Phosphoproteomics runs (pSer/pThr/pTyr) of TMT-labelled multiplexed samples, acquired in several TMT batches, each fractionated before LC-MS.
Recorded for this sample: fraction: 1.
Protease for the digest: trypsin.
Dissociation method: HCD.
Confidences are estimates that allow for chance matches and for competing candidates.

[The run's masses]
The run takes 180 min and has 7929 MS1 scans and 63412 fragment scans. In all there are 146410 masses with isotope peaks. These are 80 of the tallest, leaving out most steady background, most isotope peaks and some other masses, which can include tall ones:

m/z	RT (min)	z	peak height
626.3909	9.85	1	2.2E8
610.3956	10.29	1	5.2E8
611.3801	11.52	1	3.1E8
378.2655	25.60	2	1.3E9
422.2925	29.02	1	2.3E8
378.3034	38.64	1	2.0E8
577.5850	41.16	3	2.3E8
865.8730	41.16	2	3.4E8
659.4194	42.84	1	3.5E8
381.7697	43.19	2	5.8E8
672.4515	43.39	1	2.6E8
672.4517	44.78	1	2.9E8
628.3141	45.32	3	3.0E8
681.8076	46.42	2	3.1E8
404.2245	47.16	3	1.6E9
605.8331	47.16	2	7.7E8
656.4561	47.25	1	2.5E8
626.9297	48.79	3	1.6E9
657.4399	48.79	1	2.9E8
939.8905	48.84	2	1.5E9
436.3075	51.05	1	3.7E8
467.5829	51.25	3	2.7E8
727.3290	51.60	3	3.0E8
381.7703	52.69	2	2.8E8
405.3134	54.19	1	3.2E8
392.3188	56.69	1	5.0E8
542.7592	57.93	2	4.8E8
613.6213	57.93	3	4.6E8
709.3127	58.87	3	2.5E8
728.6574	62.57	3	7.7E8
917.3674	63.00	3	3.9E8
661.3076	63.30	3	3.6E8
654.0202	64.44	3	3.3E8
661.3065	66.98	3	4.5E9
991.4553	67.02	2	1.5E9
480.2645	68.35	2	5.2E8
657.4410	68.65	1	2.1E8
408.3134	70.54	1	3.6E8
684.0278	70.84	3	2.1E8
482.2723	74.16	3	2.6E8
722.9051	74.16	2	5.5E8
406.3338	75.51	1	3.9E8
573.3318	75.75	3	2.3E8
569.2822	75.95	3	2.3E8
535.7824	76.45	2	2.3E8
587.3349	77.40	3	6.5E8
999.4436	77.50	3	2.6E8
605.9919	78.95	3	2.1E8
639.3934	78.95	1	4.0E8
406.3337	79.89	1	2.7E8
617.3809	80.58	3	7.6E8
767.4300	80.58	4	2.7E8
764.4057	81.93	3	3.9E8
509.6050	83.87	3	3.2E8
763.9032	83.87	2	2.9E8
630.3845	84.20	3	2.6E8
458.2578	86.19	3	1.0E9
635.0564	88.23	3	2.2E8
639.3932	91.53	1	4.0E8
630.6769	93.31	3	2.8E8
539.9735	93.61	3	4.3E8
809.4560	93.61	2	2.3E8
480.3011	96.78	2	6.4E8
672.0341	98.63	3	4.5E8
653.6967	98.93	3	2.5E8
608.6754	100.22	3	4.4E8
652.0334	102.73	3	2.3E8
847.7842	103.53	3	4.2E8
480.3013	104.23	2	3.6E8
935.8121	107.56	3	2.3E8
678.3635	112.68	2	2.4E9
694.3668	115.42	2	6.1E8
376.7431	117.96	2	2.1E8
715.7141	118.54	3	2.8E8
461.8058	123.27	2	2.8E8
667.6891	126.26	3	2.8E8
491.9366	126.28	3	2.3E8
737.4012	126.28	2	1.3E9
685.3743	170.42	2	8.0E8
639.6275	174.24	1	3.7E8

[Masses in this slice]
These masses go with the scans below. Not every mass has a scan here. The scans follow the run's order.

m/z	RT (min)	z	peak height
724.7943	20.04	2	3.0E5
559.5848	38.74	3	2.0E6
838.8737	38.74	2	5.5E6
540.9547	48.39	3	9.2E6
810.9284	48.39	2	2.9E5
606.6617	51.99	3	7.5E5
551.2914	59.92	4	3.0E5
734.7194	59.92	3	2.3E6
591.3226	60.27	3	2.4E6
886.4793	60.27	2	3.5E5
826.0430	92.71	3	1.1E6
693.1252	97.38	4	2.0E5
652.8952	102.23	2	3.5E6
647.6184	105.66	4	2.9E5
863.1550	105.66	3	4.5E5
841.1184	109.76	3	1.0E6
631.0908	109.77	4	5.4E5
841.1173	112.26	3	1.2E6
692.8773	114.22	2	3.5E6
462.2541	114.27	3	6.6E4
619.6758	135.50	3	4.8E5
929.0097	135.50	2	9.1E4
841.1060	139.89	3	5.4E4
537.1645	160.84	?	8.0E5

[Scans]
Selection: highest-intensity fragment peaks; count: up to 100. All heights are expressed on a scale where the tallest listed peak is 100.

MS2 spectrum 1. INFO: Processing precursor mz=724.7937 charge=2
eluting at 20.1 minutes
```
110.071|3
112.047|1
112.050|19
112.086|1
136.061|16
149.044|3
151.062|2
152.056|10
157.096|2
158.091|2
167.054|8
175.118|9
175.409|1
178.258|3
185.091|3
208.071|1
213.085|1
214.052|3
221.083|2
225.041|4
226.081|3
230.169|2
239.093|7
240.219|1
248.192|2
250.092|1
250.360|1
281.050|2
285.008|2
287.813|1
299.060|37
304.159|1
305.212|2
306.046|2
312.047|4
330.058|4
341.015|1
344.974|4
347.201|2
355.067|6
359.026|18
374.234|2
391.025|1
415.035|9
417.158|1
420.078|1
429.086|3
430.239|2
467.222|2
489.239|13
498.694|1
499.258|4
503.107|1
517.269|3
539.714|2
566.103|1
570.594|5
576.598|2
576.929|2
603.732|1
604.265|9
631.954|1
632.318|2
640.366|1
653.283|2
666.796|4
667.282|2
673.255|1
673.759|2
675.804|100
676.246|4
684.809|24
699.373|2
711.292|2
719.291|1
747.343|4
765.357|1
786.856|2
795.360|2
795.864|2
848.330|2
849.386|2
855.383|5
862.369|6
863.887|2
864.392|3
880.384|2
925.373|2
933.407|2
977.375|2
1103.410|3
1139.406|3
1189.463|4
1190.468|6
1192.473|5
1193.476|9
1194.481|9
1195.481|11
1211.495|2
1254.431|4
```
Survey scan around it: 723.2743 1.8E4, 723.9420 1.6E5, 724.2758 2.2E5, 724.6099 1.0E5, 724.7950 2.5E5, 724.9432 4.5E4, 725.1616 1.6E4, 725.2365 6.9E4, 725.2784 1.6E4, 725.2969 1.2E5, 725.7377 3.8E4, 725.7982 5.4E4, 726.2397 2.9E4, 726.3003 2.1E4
Match: (tmtpro)-S(ph)EEDDANER
Confidence: near certain, 99%
Assigned peaks: immonium R-NH3 (112.086) | y1-NH3 (158.091) | y1 (175.118) | y2 (304.159) | intact tag (305.212) | y4 (489.239) | y5 (604.265) | b3-H3PO4 (632.318) | p-H3PO4++ (675.804) | y6 (719.291) | b4-H3PO4 (747.343) | y7 (848.330) | b5-H3PO4 (862.369) | b6-H3PO4 (933.407) | y8 (977.375)

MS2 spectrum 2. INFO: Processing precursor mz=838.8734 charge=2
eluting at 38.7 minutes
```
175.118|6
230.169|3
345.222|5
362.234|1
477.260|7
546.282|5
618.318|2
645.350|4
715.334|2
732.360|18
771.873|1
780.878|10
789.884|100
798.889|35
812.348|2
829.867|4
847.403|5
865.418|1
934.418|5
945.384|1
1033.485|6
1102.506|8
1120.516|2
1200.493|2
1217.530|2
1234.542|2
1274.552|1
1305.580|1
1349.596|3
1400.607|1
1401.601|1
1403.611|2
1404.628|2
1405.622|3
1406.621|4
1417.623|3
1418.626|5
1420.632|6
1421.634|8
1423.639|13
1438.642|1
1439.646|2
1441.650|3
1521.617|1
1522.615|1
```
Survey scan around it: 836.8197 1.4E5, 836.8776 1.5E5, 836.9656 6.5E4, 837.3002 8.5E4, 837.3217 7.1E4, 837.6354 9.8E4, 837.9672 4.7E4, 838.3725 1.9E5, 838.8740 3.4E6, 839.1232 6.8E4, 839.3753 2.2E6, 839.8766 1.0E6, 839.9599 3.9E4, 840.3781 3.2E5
Match: (tmtpro)-GDS(ph)VSDNGSEAVR
Confidence: near certain, 99%
Assigned peaks: y1 (175.118) | y3 (345.222) | b1 (362.234) | b2 (477.260) | b3-H3PO4 (546.282) | y6 (618.318) | b4-H3PO4 (645.350) | y7-NH3 (715.334) | y7 (732.360) | p-H3PO4++ (789.884) | b5-H2O (812.348) | p-H2O++ (829.867) | y9 (934.418) | b6 (945.384) | y10 (1033.485) | y11-H3PO4 (1102.506) | y11 (1200.493) | y12-H3PO4 (1217.530) | b10-H3PO4 (1234.542) | b11-H3PO4 (1305.580)

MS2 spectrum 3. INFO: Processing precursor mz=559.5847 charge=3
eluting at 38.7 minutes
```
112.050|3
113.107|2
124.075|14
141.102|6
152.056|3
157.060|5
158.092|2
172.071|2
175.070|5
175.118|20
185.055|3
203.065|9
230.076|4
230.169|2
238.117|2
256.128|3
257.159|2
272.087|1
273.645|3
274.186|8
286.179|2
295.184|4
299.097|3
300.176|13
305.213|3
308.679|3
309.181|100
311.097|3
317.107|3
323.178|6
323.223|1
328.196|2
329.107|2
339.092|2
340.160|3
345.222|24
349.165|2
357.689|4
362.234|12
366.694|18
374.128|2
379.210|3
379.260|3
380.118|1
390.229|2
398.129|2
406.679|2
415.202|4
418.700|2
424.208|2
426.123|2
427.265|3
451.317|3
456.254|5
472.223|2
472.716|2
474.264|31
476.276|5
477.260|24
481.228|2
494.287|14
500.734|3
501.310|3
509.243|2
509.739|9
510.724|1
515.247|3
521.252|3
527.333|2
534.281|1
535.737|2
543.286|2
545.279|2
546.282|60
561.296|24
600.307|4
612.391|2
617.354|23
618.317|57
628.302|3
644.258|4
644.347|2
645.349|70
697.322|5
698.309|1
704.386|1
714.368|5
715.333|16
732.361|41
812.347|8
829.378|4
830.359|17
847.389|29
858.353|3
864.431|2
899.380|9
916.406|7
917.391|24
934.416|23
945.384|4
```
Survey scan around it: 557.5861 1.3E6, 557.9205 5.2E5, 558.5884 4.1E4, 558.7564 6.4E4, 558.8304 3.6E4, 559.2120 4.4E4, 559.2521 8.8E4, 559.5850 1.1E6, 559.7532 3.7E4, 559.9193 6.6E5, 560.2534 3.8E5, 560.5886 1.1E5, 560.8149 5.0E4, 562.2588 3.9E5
The same neutral mass as scan 2, in a different charge state and at about the same time. Shared peaks include scan 2's b1, b2, b6, y1, y3, y6, y7 and y9.
Match: (tmtpro)-GDS(ph)VSDNGSEAVR
Confidence: near certain, 99%
Assigned peaks: y1-NH3 (158.092) | internal NG (172.071) | internal SD-CO (175.070) | y1 (175.118) | internal SD-H2O (185.055) | internal SD (203.065) | internal DN (230.076) | y2-NH3 (257.159) | y2 (274.186) | internal SDN-H2O (299.097) | intact tag (305.213) | internal SDN (317.107) | y3-NH3 (328.196) | y3 (345.222) | b1 (362.234) | internal SDNG (374.128) | y4-H2O (456.254) | y4 (474.264) | b2 (477.260) | y5-H2O (543.286) | b3-H3PO4 (546.282) | y5 (561.296) | y6-H2O (600.307) | y6 (618.317) | b3 (644.258) | b4-H3PO4 (645.349) | y7-NH3 (715.333) | y7 (732.361) | b5-H2O (812.347) | y8-H2O (829.378) | b5 (830.359) | y8 (847.389) | y9-H2O (916.406) | y9-NH3 (917.391) | y9 (934.416) | b6 (945.384)

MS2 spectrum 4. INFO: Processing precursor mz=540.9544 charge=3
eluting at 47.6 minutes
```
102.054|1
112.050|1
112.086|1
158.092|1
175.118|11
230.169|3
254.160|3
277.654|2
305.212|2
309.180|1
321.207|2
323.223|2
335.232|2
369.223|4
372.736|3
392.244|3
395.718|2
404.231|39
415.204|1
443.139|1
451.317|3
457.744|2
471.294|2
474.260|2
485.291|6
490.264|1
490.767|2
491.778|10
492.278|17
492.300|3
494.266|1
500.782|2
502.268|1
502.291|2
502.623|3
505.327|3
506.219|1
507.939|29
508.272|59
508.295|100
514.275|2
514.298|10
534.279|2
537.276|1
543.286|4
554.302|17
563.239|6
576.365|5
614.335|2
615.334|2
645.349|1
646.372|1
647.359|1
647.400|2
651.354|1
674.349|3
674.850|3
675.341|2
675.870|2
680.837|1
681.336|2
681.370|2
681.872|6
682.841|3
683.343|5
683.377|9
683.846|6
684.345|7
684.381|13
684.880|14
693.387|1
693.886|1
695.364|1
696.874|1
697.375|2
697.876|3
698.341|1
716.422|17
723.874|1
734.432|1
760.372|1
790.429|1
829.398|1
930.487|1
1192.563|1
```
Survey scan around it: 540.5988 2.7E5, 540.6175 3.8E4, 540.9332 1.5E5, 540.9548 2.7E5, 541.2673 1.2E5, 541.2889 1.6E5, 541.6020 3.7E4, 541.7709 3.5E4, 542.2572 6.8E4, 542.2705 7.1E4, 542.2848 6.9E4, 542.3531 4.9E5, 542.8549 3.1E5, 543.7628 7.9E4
Match: (tmtpro)-SLAAS(ph)PRPPQGR
Confidence: near certain, 99%
Assigned peaks: immonium R-NH3 (112.086) | y1-NH3 (158.092) | y1 (175.118) | internal PR (254.160) | y5++ (277.654) | intact tag (305.212) | b1 (392.244) | y7-NH3++ (395.718) | y7++ (404.231) | y9-H3PO4++ (474.260) | b7-H3PO4++ (485.291) | b2 (505.327) | p-H3PO4+++ (508.295) | b7++ (534.279) | y5-NH3 (537.276) | y5 (554.302) | b3 (576.365) | b10-H3PO4++ (646.372) | b4 (647.400) | b10++ (695.364) | b5-H3PO4 (716.422) | b11++ (723.874) | y7-NH3 (790.429)

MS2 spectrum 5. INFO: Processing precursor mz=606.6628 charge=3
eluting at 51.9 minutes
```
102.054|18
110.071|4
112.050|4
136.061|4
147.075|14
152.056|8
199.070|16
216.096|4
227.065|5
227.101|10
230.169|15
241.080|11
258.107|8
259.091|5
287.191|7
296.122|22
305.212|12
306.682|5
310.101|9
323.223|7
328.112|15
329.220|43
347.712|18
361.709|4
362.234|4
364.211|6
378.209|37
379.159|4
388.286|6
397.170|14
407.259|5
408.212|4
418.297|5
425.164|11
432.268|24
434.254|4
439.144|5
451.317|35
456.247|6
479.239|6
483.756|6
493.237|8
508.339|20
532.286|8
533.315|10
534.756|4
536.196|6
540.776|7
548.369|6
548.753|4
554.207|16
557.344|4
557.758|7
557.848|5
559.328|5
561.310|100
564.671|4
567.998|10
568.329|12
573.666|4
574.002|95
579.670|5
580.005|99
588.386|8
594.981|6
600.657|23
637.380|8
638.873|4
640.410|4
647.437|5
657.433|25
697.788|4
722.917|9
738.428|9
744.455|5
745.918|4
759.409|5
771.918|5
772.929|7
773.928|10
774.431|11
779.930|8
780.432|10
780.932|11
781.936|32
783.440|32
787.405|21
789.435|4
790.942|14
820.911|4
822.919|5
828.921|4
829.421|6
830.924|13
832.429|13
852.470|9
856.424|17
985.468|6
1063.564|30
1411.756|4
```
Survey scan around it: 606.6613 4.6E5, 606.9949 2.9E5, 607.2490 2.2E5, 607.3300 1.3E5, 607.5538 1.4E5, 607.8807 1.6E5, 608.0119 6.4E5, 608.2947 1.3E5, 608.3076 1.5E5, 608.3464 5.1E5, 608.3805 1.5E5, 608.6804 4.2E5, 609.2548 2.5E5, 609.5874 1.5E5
Match: (tmtpro)-IRT(ph)PNNTEGK(tmtpro)
Confidence: near certain, 99%
Assigned peaks: immonium E (102.054) | intact tag (305.212) | b3-H3PO4++ (329.220) | b3++ (378.209) | b1 (418.297) | y1 (451.317) | b5++ (483.756) | y2 (508.339) | y7++ (532.286) | b6++ (540.776) | p-H3PO4+++ (574.002) | p-H2O+++ (600.657) | y3 (637.380) | b3-H3PO4 (657.433) | y4 (738.428) | b4 (852.470) | y7 (1063.564)

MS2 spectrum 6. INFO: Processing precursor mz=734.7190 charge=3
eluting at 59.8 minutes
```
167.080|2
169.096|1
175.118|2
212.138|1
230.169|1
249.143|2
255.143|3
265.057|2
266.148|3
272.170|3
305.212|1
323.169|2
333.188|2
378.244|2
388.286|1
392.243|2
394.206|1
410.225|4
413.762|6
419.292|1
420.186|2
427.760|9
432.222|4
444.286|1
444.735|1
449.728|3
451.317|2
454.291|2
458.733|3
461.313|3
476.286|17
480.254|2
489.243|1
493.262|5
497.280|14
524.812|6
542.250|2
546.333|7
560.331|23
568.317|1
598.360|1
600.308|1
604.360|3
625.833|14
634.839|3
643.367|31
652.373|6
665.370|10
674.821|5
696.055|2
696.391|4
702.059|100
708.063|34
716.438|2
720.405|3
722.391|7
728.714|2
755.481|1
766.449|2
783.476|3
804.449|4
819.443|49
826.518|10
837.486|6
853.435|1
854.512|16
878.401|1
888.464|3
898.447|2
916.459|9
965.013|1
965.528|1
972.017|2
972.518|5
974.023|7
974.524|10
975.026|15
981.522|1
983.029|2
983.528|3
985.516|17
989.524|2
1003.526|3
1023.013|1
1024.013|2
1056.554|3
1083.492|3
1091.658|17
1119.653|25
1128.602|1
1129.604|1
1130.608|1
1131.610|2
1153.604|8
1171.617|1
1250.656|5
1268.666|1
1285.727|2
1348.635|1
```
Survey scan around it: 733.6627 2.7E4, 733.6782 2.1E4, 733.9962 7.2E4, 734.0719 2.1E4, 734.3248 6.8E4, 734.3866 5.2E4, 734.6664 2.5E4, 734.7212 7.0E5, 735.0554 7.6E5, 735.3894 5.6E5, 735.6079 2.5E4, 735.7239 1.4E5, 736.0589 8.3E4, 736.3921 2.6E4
Match: (tmtpro)-RPGPAAPPAPS(ph)PGPAPGAPR
Confidence: near certain, 99%
Assigned peaks: internal PA (169.096) | y1 (175.118) | y5++ (249.143) | y2-NH3 (255.143) | internal PS(ph) (265.057) | internal APP (266.148) | y2 (272.170) | intact tag (305.212) | internal PGPA (323.169) | y7++ (333.188) | b5++ (392.243) | internal PGPAA (394.206) | y9++ (410.225) | b6++ (427.760) | y10-H3PO4++ (444.735) | b1 (461.313) | b7++ (476.286) | y5-NH3 (480.254) | y11-H3PO4++ (493.262) | y5 (497.280) | b8++ (524.812) | y11++ (542.250) | b9++ (560.331) | y6 (568.317) | b3-NH3 (598.360) | y14-H3PO4++ (625.833) | b11-H3PO4++ (643.367) | y7 (665.370) | y14++ (674.821) | p-H3PO4+++ (702.059) | b13-H3PO4++ (720.405) | y8 (722.391) | p-H2O+++ (728.714) | a5 (755.481) | b5-NH3 (766.449) | b5 (783.476) | b15-H3PO4++ (804.449) | y9 (819.443) | a6 (826.518) | b6-NH3 (837.486) | b15++ (853.435) | b6 (854.512) | y10-H3PO4 (888.464) | b19-H3PO4++ (965.528) | y11-H3PO4 (985.516) | y12-H3PO4 (1056.554) | y11 (1083.492) | a9 (1091.658) | b9 (1119.653) | y13-H3PO4 (1153.604) | y14-H3PO4 (1250.656) | b11-H3PO4 (1285.727) | y14 (1348.635)

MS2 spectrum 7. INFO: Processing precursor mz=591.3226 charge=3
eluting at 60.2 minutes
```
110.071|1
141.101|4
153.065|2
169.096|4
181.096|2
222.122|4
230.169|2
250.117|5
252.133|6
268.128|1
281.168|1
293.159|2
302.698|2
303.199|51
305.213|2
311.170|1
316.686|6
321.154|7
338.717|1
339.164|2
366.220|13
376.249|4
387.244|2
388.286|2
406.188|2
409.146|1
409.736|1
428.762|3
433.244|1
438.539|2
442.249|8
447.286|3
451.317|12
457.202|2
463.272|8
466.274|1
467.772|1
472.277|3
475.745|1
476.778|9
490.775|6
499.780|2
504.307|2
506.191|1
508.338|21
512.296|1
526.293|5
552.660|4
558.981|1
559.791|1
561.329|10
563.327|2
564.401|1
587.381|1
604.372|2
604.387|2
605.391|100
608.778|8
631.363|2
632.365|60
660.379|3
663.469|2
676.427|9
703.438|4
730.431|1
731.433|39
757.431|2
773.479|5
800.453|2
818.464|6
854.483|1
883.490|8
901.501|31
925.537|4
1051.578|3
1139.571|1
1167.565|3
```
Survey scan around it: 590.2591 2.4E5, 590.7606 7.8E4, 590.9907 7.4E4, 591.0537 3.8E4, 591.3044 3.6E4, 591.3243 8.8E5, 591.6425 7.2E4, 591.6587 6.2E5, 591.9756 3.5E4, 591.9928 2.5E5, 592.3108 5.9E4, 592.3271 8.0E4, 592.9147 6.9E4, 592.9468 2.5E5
Match: (tmtpro)-AAGGAVST(ph)PAPGK(tmtpro)
Confidence: near certain, 99%
Assigned peaks: internal PA-CO (141.101) | internal PA (169.096) | y3++ (303.199) | intact tag (305.213) | y4++ (338.717) | b1 (376.249) | y5++ (387.244) | y6-H3PO4++ (428.762) | b2 (447.286) | y1 (451.317) | y7-H3PO4++ (472.277) | b3 (504.307) | y2 (508.338) | b4 (561.329) | y3-H2O (587.381) | a5 (604.372) | y3 (605.391) | b5 (632.365) | y4 (676.427) | a6 (703.438) | b6 (731.433) | y5 (773.479) | b7-H2O (800.453) | b7 (818.464) | b8-H3PO4 (901.501) | a10 (1139.571) | b10 (1167.565)

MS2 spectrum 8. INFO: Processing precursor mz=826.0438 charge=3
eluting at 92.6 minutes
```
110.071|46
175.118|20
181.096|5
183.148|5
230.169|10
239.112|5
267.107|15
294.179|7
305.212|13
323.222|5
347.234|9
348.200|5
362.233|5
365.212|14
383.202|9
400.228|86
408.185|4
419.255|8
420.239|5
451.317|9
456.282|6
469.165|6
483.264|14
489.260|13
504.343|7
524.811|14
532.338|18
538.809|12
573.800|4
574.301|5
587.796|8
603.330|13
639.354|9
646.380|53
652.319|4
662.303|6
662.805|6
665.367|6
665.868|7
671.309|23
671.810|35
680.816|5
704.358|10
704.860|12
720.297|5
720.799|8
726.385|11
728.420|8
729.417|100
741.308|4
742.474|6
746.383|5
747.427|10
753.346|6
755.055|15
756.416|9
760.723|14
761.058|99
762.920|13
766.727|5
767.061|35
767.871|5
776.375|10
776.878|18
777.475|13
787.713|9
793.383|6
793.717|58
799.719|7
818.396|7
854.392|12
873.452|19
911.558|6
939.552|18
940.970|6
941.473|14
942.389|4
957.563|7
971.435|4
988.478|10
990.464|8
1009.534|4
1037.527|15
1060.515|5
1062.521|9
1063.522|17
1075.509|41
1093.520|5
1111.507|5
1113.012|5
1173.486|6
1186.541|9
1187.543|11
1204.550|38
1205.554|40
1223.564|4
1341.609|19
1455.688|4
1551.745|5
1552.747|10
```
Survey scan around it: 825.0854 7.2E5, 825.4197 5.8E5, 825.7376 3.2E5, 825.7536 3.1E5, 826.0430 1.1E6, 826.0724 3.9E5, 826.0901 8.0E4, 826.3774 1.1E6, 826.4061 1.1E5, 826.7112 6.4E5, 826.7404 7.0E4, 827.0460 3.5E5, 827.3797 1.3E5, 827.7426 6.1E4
Match: (tmtpro)-GGLNT(ph)PLHESDFSGVT(ph)PQR
Confidence: near certain, 98%
Assigned peaks: immonium H (110.071) | y1 (175.118) | internal HE-CO (239.112) | internal HE (267.107) | intact tag (305.212) | internal PLH (348.200) | b1 (362.233) | y3-NH3 (383.202) | y3 (400.228) | b2 (419.255) | internal HESD (469.165) | y4-H3PO4 (483.264) | a3 (504.343) | b3 (532.338) | b8-H3PO4++ (538.809) | b8++ (587.796) | b9-H3PO4++ (603.330) | y6-H3PO4 (639.354) | b4 (646.380) | b9++ (652.319) | y5-H2O (662.303) | y12-H3PO4++ (671.309) | y12-H3PO4++ 13C (671.810) | b11-H3PO4++ (704.358) | b11-H3PO4++ 13C (704.860) | y12++ (720.297) | y12++ 13C (720.799) | y7-H3PO4 (726.385) | b5-H3PO4 (729.417) | b11++ (753.346) | y14-H3PO4++ (776.375) | y14-H3PO4++ 13C (776.878) | p-H3PO4+++ (793.383) | y8-H3PO4 (873.452) | b7-H3PO4 (939.552) | y8 (971.435) | y9-H3PO4 (988.478) | a7 (1009.534) | b7 (1037.527) | y10-H3PO4 (1075.509) | y10 (1173.486) | y11-H3PO4 (1204.550) | y11-H3PO4 13C (1205.554) | y12-H3PO4 (1341.609) | y14-H3PO4 (1551.745)

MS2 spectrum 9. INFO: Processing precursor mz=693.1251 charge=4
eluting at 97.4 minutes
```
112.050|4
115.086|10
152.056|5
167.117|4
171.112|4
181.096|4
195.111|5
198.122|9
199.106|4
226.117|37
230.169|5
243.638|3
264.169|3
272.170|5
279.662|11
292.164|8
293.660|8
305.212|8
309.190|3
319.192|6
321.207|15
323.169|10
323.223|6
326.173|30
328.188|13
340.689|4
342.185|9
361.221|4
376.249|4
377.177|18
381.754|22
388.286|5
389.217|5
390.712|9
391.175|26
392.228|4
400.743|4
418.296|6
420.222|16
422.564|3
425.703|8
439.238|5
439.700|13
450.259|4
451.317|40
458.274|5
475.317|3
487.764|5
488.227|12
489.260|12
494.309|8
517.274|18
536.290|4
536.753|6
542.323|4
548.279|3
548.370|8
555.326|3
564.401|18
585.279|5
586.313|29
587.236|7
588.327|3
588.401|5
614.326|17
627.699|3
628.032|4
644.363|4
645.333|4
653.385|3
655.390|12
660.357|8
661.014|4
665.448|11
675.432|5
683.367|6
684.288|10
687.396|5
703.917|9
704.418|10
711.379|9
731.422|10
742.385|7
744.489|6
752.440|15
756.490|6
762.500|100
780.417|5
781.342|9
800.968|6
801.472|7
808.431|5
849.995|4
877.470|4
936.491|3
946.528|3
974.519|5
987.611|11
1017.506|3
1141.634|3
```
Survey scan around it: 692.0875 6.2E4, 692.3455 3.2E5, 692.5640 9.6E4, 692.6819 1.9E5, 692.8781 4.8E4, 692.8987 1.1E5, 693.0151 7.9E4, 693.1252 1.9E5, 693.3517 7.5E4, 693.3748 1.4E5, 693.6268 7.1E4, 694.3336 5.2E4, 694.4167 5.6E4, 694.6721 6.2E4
Match: (tmtpro)-DS(ph)PPPPPPPPPPPQPQPTLK(tmtpro)
Confidence: very likely, 95%
Assigned peaks: internal PPP (292.164) | intact tag (305.212) | internal PPQ (323.169) | y4++ (381.754) | internal PPPP (389.217) | internal PPPQ (420.222) | y1 (451.317) | b2-H3PO4 (489.260) | y6++ (494.309) | internal PPPPQ (517.274) | internal PPQPQ (548.279) | y2 (564.401) | b3-H3PO4 (586.313) | b2 (587.236) | internal PPPPPQ (614.326) | internal PPPQPQ (645.333) | y9++ (655.390) | y3 (665.448) | b4-H3PO4 (683.367) | b3 (684.288) | y10++ (703.917) | y10++ 13C (704.418) | y4-H2O (744.489) | y11++ (752.440) | y4 (762.500) | b5-H3PO4 (780.417) | b4 (781.342) | y12++ (800.968) | y12++ 13C (801.472) | b6-H3PO4 (877.470) | b7-H3PO4 (974.519) | y6 (987.611)

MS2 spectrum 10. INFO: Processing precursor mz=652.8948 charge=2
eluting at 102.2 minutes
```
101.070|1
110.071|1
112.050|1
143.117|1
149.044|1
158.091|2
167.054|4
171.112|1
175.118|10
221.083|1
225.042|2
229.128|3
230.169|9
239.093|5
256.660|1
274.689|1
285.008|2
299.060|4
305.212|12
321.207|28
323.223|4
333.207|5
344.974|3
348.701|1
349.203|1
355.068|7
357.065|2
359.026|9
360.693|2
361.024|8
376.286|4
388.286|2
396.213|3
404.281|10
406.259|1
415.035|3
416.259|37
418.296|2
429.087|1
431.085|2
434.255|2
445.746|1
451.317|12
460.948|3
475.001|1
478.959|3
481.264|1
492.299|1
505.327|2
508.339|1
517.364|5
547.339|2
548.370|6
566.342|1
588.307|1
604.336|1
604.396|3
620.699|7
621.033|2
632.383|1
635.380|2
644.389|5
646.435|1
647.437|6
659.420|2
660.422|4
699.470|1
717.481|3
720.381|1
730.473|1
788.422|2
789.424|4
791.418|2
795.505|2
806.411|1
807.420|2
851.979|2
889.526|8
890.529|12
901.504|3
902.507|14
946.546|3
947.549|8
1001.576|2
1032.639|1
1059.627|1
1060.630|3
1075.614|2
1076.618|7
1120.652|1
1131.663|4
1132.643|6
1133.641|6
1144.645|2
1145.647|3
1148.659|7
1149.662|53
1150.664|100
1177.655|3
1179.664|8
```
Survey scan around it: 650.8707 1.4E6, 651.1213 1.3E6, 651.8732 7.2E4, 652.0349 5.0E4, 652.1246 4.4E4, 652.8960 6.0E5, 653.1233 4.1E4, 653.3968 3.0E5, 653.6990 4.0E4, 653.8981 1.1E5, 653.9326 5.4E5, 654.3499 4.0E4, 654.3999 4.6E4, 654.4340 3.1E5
Match: (tmtpro)-VLSIGDGIAR
Confidence: near certain, 99%
Assigned peaks: y1-NH3 (158.091) | y1 (175.118) | y2-NH3 (229.128) | intact tag (305.212) | a1 (376.286) | b1 (404.281) | y4 (416.259) | b2 (517.364) | y6 (588.307) | b3 (604.396) | b4-H2O (699.470) | b4 (717.481) | y8 (788.422) | b6 (889.526) | y9 (901.504) | b7 (946.546) | b8 (1059.627)

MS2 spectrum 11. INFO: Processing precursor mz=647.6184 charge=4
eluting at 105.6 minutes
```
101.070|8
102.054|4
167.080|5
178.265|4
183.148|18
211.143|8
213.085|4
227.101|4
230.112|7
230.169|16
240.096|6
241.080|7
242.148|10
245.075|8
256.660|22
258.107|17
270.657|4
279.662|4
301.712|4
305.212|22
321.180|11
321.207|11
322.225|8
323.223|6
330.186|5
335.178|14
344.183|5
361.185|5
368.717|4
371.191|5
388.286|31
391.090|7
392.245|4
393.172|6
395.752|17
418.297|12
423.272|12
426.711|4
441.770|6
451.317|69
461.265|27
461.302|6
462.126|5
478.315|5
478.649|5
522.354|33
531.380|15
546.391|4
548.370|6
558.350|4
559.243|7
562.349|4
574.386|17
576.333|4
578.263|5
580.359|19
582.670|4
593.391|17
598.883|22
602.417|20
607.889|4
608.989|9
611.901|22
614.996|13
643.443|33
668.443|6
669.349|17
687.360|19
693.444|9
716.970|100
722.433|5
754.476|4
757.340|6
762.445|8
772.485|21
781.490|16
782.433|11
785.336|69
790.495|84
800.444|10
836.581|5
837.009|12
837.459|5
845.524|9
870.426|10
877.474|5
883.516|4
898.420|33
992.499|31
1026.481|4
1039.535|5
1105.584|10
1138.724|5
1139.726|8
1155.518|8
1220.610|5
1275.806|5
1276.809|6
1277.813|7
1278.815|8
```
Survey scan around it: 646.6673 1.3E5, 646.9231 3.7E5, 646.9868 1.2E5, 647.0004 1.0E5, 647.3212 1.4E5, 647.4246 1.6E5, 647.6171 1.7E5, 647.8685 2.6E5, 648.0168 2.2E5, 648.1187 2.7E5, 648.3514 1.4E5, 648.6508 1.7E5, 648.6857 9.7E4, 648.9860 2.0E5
Match: (tmtpro)-SS(ph)PEIQEPIK(tmtpro)PLEK(tmtpro)
Confidence: near certain, 98%
Assigned peaks: immonium Q (101.070) | immonium E (102.054) | internal PI-CO (183.148) | internal PI (211.143) | internal PE (227.101) | internal QE-CO (230.112) | internal QE-H2O (240.096) | internal IQ (242.148) | internal QE (258.107) | intact tag (305.212) | internal EIQ (371.191) | b1 (392.245) | y4++ (395.752) | y1 (451.317) | b2-H3PO4 (461.265) | y7+++ (478.315) | y7+++ 13C (478.649) | internal IK(tmtpro) (546.391) | b2 (559.243) | y2-H2O (562.349) | y2 (580.359) | y5++ (611.901) | internal PIK(tmtpro) (643.443) | y6++ (668.443) | b4-H3PO4 (687.360) | y3 (693.444) | y7++ (716.970) | a4 (757.340) | y4-H2O (772.485) | y8++ (781.490) | b4 (785.336) | y4 (790.495) | b5-H3PO4 (800.444) | y9-NH3++ (837.009) | y9++ (845.524) | a5 (870.426) | b5 (898.420) | b6 (1026.481) | b7 (1155.518)

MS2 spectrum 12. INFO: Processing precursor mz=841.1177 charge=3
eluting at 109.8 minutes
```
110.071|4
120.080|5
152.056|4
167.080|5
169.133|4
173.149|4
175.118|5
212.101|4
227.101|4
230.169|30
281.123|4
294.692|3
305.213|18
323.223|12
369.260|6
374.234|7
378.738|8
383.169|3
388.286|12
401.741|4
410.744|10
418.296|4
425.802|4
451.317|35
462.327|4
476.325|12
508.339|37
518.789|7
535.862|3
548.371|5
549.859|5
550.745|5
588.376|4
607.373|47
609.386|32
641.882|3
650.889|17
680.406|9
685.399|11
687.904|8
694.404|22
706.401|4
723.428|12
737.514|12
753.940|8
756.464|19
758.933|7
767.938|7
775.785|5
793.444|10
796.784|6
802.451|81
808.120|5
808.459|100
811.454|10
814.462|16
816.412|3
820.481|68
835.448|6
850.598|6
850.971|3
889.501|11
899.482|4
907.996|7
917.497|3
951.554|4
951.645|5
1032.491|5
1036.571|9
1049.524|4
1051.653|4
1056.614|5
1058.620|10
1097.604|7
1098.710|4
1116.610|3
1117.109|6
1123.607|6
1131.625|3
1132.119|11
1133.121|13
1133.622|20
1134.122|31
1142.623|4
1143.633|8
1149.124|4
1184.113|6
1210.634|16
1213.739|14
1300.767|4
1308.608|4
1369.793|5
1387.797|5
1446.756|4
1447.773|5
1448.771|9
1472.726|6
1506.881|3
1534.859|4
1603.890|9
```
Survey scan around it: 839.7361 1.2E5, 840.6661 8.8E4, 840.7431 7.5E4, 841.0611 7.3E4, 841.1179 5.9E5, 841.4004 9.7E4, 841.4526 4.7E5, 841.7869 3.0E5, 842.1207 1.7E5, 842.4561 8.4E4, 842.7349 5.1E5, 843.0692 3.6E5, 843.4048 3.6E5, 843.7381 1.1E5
Match: (tmtpro)-K(tmtpro)LTFDSSFS(ph)PNTGK(tmtpro)
Confidence: near certain, 99%
Assigned peaks: immonium F (120.080) | internal PN (212.101) | intact tag (305.213) | b1++ (369.260) | y5-H2O++ (401.741) | y5++ (410.744) | b2++ (425.802) | y1 (451.317) | b3++ (476.325) | y2 (508.339) | y7-H3PO4++ (518.789) | b4++ (549.859) | b5++ (607.373) | y3 (609.386) | b6-H2O++ (641.882) | b6++ (650.889) | b7-H2O++ (685.399) | b7++ (694.404) | y4-NH3 (706.401) | y4 (723.428) | b1 (737.514) | b8-H2O++ (758.933) | b8++ (767.938) | b9-H3PO4++ (802.451) | p-H3PO4+++ (808.459) | y5 (820.481) | p-NH3+++ (835.448) | b2 (850.598) | b10-H3PO4++ (850.971) | y6-H3PO4 (889.501) | b11-H3PO4++ (907.996) | b3 (951.645) | y7-H3PO4 (1036.571) | b4 (1098.710) | y8-H3PO4 (1123.607) | y9-H3PO4 (1210.634) | b5 (1213.739) | b6 (1300.767) | y9 (1308.608) | b7-H2O (1369.793) | b7 (1387.797) | y11-H3PO4 (1472.726) | a8 (1506.881) | b8 (1534.859) | b9-H3PO4 (1603.890)

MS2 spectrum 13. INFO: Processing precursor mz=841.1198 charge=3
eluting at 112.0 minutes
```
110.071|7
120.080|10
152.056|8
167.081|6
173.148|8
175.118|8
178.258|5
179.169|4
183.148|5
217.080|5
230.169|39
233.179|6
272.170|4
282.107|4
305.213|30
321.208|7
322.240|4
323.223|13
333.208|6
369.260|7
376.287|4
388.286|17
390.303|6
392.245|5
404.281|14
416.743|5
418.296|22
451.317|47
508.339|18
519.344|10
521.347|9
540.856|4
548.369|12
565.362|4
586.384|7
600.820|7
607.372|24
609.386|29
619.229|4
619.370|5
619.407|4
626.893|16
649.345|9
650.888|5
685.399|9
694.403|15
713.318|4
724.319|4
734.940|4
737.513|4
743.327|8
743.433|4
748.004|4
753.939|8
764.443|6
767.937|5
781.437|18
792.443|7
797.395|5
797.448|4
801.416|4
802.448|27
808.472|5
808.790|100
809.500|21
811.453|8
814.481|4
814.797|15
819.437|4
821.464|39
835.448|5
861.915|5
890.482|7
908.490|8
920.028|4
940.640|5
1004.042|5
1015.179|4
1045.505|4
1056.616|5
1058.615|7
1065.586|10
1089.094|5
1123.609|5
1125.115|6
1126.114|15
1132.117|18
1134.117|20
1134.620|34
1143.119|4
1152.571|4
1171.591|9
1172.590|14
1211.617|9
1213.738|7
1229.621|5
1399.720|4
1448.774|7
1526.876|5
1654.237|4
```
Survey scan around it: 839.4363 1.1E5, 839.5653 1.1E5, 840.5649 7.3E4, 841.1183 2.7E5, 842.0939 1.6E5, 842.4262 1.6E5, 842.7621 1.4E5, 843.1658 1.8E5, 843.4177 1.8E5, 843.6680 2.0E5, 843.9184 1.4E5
Same precursor as scan 12, but 2 min later. Shared peaks include that scan's b5, b5++, b6++, b7++, b8++, y1, y2 and y3.
Match: (tmtpro)-K(tmtpro)LTFDSSFS(ph)PNTGK(tmtpro)
Confidence: very likely, 95%
Assigned peaks: immonium F (120.080) | intact tag (305.213) | b1++ (369.260) | y1 (451.317) | y2 (508.339) | b4-H2O++ (540.856) | b5++ (607.372) | y3 (609.386) | b6++ (650.888) | b7-H2O++ (685.399) | b7++ (694.403) | b1 (737.513) | b8++ (767.937) | b9-H3PO4++ (802.448) | p-NH3+++ (835.448) | y8-H3PO4 (1123.609) | b5 (1213.738)

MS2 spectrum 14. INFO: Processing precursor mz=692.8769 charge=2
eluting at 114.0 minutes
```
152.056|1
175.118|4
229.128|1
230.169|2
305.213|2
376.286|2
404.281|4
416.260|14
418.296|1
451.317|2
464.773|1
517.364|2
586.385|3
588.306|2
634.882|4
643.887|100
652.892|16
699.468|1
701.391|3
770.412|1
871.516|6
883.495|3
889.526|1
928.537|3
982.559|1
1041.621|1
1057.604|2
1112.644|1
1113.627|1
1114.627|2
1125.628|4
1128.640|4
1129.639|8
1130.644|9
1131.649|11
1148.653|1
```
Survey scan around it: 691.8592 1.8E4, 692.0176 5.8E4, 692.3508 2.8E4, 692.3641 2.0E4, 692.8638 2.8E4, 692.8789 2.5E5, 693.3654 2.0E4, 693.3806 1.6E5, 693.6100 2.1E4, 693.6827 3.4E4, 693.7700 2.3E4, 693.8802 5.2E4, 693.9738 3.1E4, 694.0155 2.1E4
Against scan 10, the neutral mass is about 79.96 Da heavier. The peaks in common include that scan's b1, b2, y1, y4 and y6.
Match: (tmtpro)-VLS(ph)IGDGIAR
Confidence: near certain, 99%
Assigned peaks: y1 (175.118) | y2-NH3 (229.128) | intact tag (305.213) | a1 (376.286) | b1 (404.281) | y4 (416.260) | b2 (517.364) | b3-H3PO4 (586.385) | y6 (588.306) | p-H3PO4++ (643.887) | b4-H3PO4 (699.468) | y7 (701.391) | y8-H3PO4 (770.412) | b6-H3PO4 (871.516) | y9-H3PO4 (883.495) | b7-H3PO4 (928.537) | b8-H3PO4 (1041.621)

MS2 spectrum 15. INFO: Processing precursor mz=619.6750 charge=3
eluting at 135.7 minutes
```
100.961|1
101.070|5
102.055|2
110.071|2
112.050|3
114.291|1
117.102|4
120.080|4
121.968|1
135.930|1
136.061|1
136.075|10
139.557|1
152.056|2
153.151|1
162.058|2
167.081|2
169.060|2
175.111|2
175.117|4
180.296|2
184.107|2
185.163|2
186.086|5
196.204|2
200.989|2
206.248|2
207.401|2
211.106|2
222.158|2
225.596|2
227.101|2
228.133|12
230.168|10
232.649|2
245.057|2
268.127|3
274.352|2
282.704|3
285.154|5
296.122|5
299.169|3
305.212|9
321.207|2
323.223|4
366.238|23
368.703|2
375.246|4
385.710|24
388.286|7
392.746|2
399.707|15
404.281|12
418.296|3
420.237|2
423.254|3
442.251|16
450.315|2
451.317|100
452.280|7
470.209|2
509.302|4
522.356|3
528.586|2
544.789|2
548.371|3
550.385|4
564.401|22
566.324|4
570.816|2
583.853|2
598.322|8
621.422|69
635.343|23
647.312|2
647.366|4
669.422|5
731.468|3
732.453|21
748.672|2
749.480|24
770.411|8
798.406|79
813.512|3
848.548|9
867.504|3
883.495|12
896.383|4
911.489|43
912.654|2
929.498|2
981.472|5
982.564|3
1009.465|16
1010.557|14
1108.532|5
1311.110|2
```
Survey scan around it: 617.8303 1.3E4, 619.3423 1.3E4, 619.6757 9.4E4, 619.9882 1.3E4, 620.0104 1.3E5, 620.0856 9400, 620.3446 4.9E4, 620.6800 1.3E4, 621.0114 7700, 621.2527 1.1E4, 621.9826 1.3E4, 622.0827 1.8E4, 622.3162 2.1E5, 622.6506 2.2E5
Match: (tmtpro)-FGGS(ph)YIVQGLK(tmtpro)
Confidence: near certain, 99%
Assigned peaks: immonium Q (101.070) | immonium F (120.080) | immonium Y (136.075) | internal QG (186.086) | internal VQ (228.133) | y2++ (282.704) | internal VQG (285.154) | internal QGL (299.169) | intact tag (305.212) | y4++ (375.246) | y1 (451.317) | b1 (452.280) | b2 (509.302) | y2 (564.401) | b3 (566.324) | y3 (621.422) | b4-H3PO4 (635.343) | y4-H2O (731.468) | y4-NH3 (732.453) | y4 (749.480) | b5-H3PO4 (798.406) | y5 (848.548) | b5 (896.383) | b6-H3PO4 (911.489) | a6 (981.472) | b6 (1009.465) | b7-H3PO4 (1010.557) | b7 (1108.532)

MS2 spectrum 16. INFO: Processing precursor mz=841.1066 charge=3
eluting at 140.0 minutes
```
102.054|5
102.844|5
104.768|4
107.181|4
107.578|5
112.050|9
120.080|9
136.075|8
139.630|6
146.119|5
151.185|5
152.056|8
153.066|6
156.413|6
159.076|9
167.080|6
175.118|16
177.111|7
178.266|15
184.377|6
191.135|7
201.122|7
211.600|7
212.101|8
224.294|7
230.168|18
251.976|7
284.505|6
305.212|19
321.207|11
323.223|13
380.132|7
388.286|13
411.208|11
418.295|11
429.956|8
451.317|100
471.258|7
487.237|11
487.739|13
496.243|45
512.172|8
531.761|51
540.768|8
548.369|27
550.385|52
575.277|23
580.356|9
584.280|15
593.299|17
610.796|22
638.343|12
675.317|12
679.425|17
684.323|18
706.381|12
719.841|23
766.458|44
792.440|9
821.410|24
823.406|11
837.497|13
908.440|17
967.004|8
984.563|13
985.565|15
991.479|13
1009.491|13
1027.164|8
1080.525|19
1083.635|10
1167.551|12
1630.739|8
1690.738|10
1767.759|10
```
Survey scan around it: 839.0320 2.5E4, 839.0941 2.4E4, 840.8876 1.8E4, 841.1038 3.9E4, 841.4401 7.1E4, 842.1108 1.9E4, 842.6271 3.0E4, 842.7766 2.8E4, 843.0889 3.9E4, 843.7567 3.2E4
Match: (tmtpro)-ANCIDSTASAEAVFASEVK(tmtpro)
Confidence: near certain, 99%
Assigned peaks: immonium E (102.054) | immonium F (120.080) | intact tag (305.212) | y1 (451.317) | y2 (550.385) | b3 (593.299) | y3 (679.425) | b4 (706.381) | y4 (766.458) | b5 (821.410) | y5 (837.497) | b6 (908.440) | y6 (984.563) | y6 13C (985.565) | b7-H2O (991.479) | b7 (1009.491) | b8 (1080.525) | y7 (1083.635) | b9 (1167.551)

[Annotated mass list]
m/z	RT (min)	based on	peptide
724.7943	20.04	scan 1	(tmtpro)-S(ph)EEDDANER
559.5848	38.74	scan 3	(tmtpro)-GDS(ph)VSDNGSEAVR
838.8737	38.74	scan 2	(tmtpro)-GDS(ph)VSDNGSEAVR
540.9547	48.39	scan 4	(tmtpro)-SLAAS(ph)PRPPQGR
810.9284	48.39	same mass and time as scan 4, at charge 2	(tmtpro)-SLAAS(ph)PRPPQGR
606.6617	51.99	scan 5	(tmtpro)-IRT(ph)PNNTEGK(tmtpro)
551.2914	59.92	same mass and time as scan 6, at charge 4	(tmtpro)-RPGPAAPPAPS(ph)PGPAPGAPR
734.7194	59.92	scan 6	(tmtpro)-RPGPAAPPAPS(ph)PGPAPGAPR
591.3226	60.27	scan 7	(tmtpro)-AAGGAVST(ph)PAPGK(tmtpro)
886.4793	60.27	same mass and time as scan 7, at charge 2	(tmtpro)-AAGGAVST(ph)PAPGK(tmtpro)
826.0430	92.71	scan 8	(tmtpro)-GGLNT(ph)PLHESDFSGVT(ph)PQR
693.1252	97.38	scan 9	(tmtpro)-DS(ph)PPPPPPPPPPPQPQPTLK(tmtpro)
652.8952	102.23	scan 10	(tmtpro)-VLSIGDGIAR
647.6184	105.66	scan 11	(tmtpro)-SS(ph)PEIQEPIK(tmtpro)PLEK(tmtpro)
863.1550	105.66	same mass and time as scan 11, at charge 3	(tmtpro)-SS(ph)PEIQEPIK(tmtpro)PLEK(tmtpro)
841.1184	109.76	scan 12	(tmtpro)-K(tmtpro)LTFDSSFS(ph)PNTGK(tmtpro)
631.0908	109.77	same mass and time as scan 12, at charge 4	(tmtpro)-K(tmtpro)LTFDSSFS(ph)PNTGK(tmtpro)
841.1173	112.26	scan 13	(tmtpro)-K(tmtpro)LTFDSSFS(ph)PNTGK(tmtpro)
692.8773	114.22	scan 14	(tmtpro)-VLS(ph)IGDGIAR
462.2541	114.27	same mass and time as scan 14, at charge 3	(tmtpro)-VLS(ph)IGDGIAR
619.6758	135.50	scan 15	(tmtpro)-FGGS(ph)YIVQGLK(tmtpro)
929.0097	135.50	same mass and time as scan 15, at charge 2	(tmtpro)-FGGS(ph)YIVQGLK(tmtpro)
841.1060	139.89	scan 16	(tmtpro)-ANCIDSTASAEAVFASEVK(tmtpro)
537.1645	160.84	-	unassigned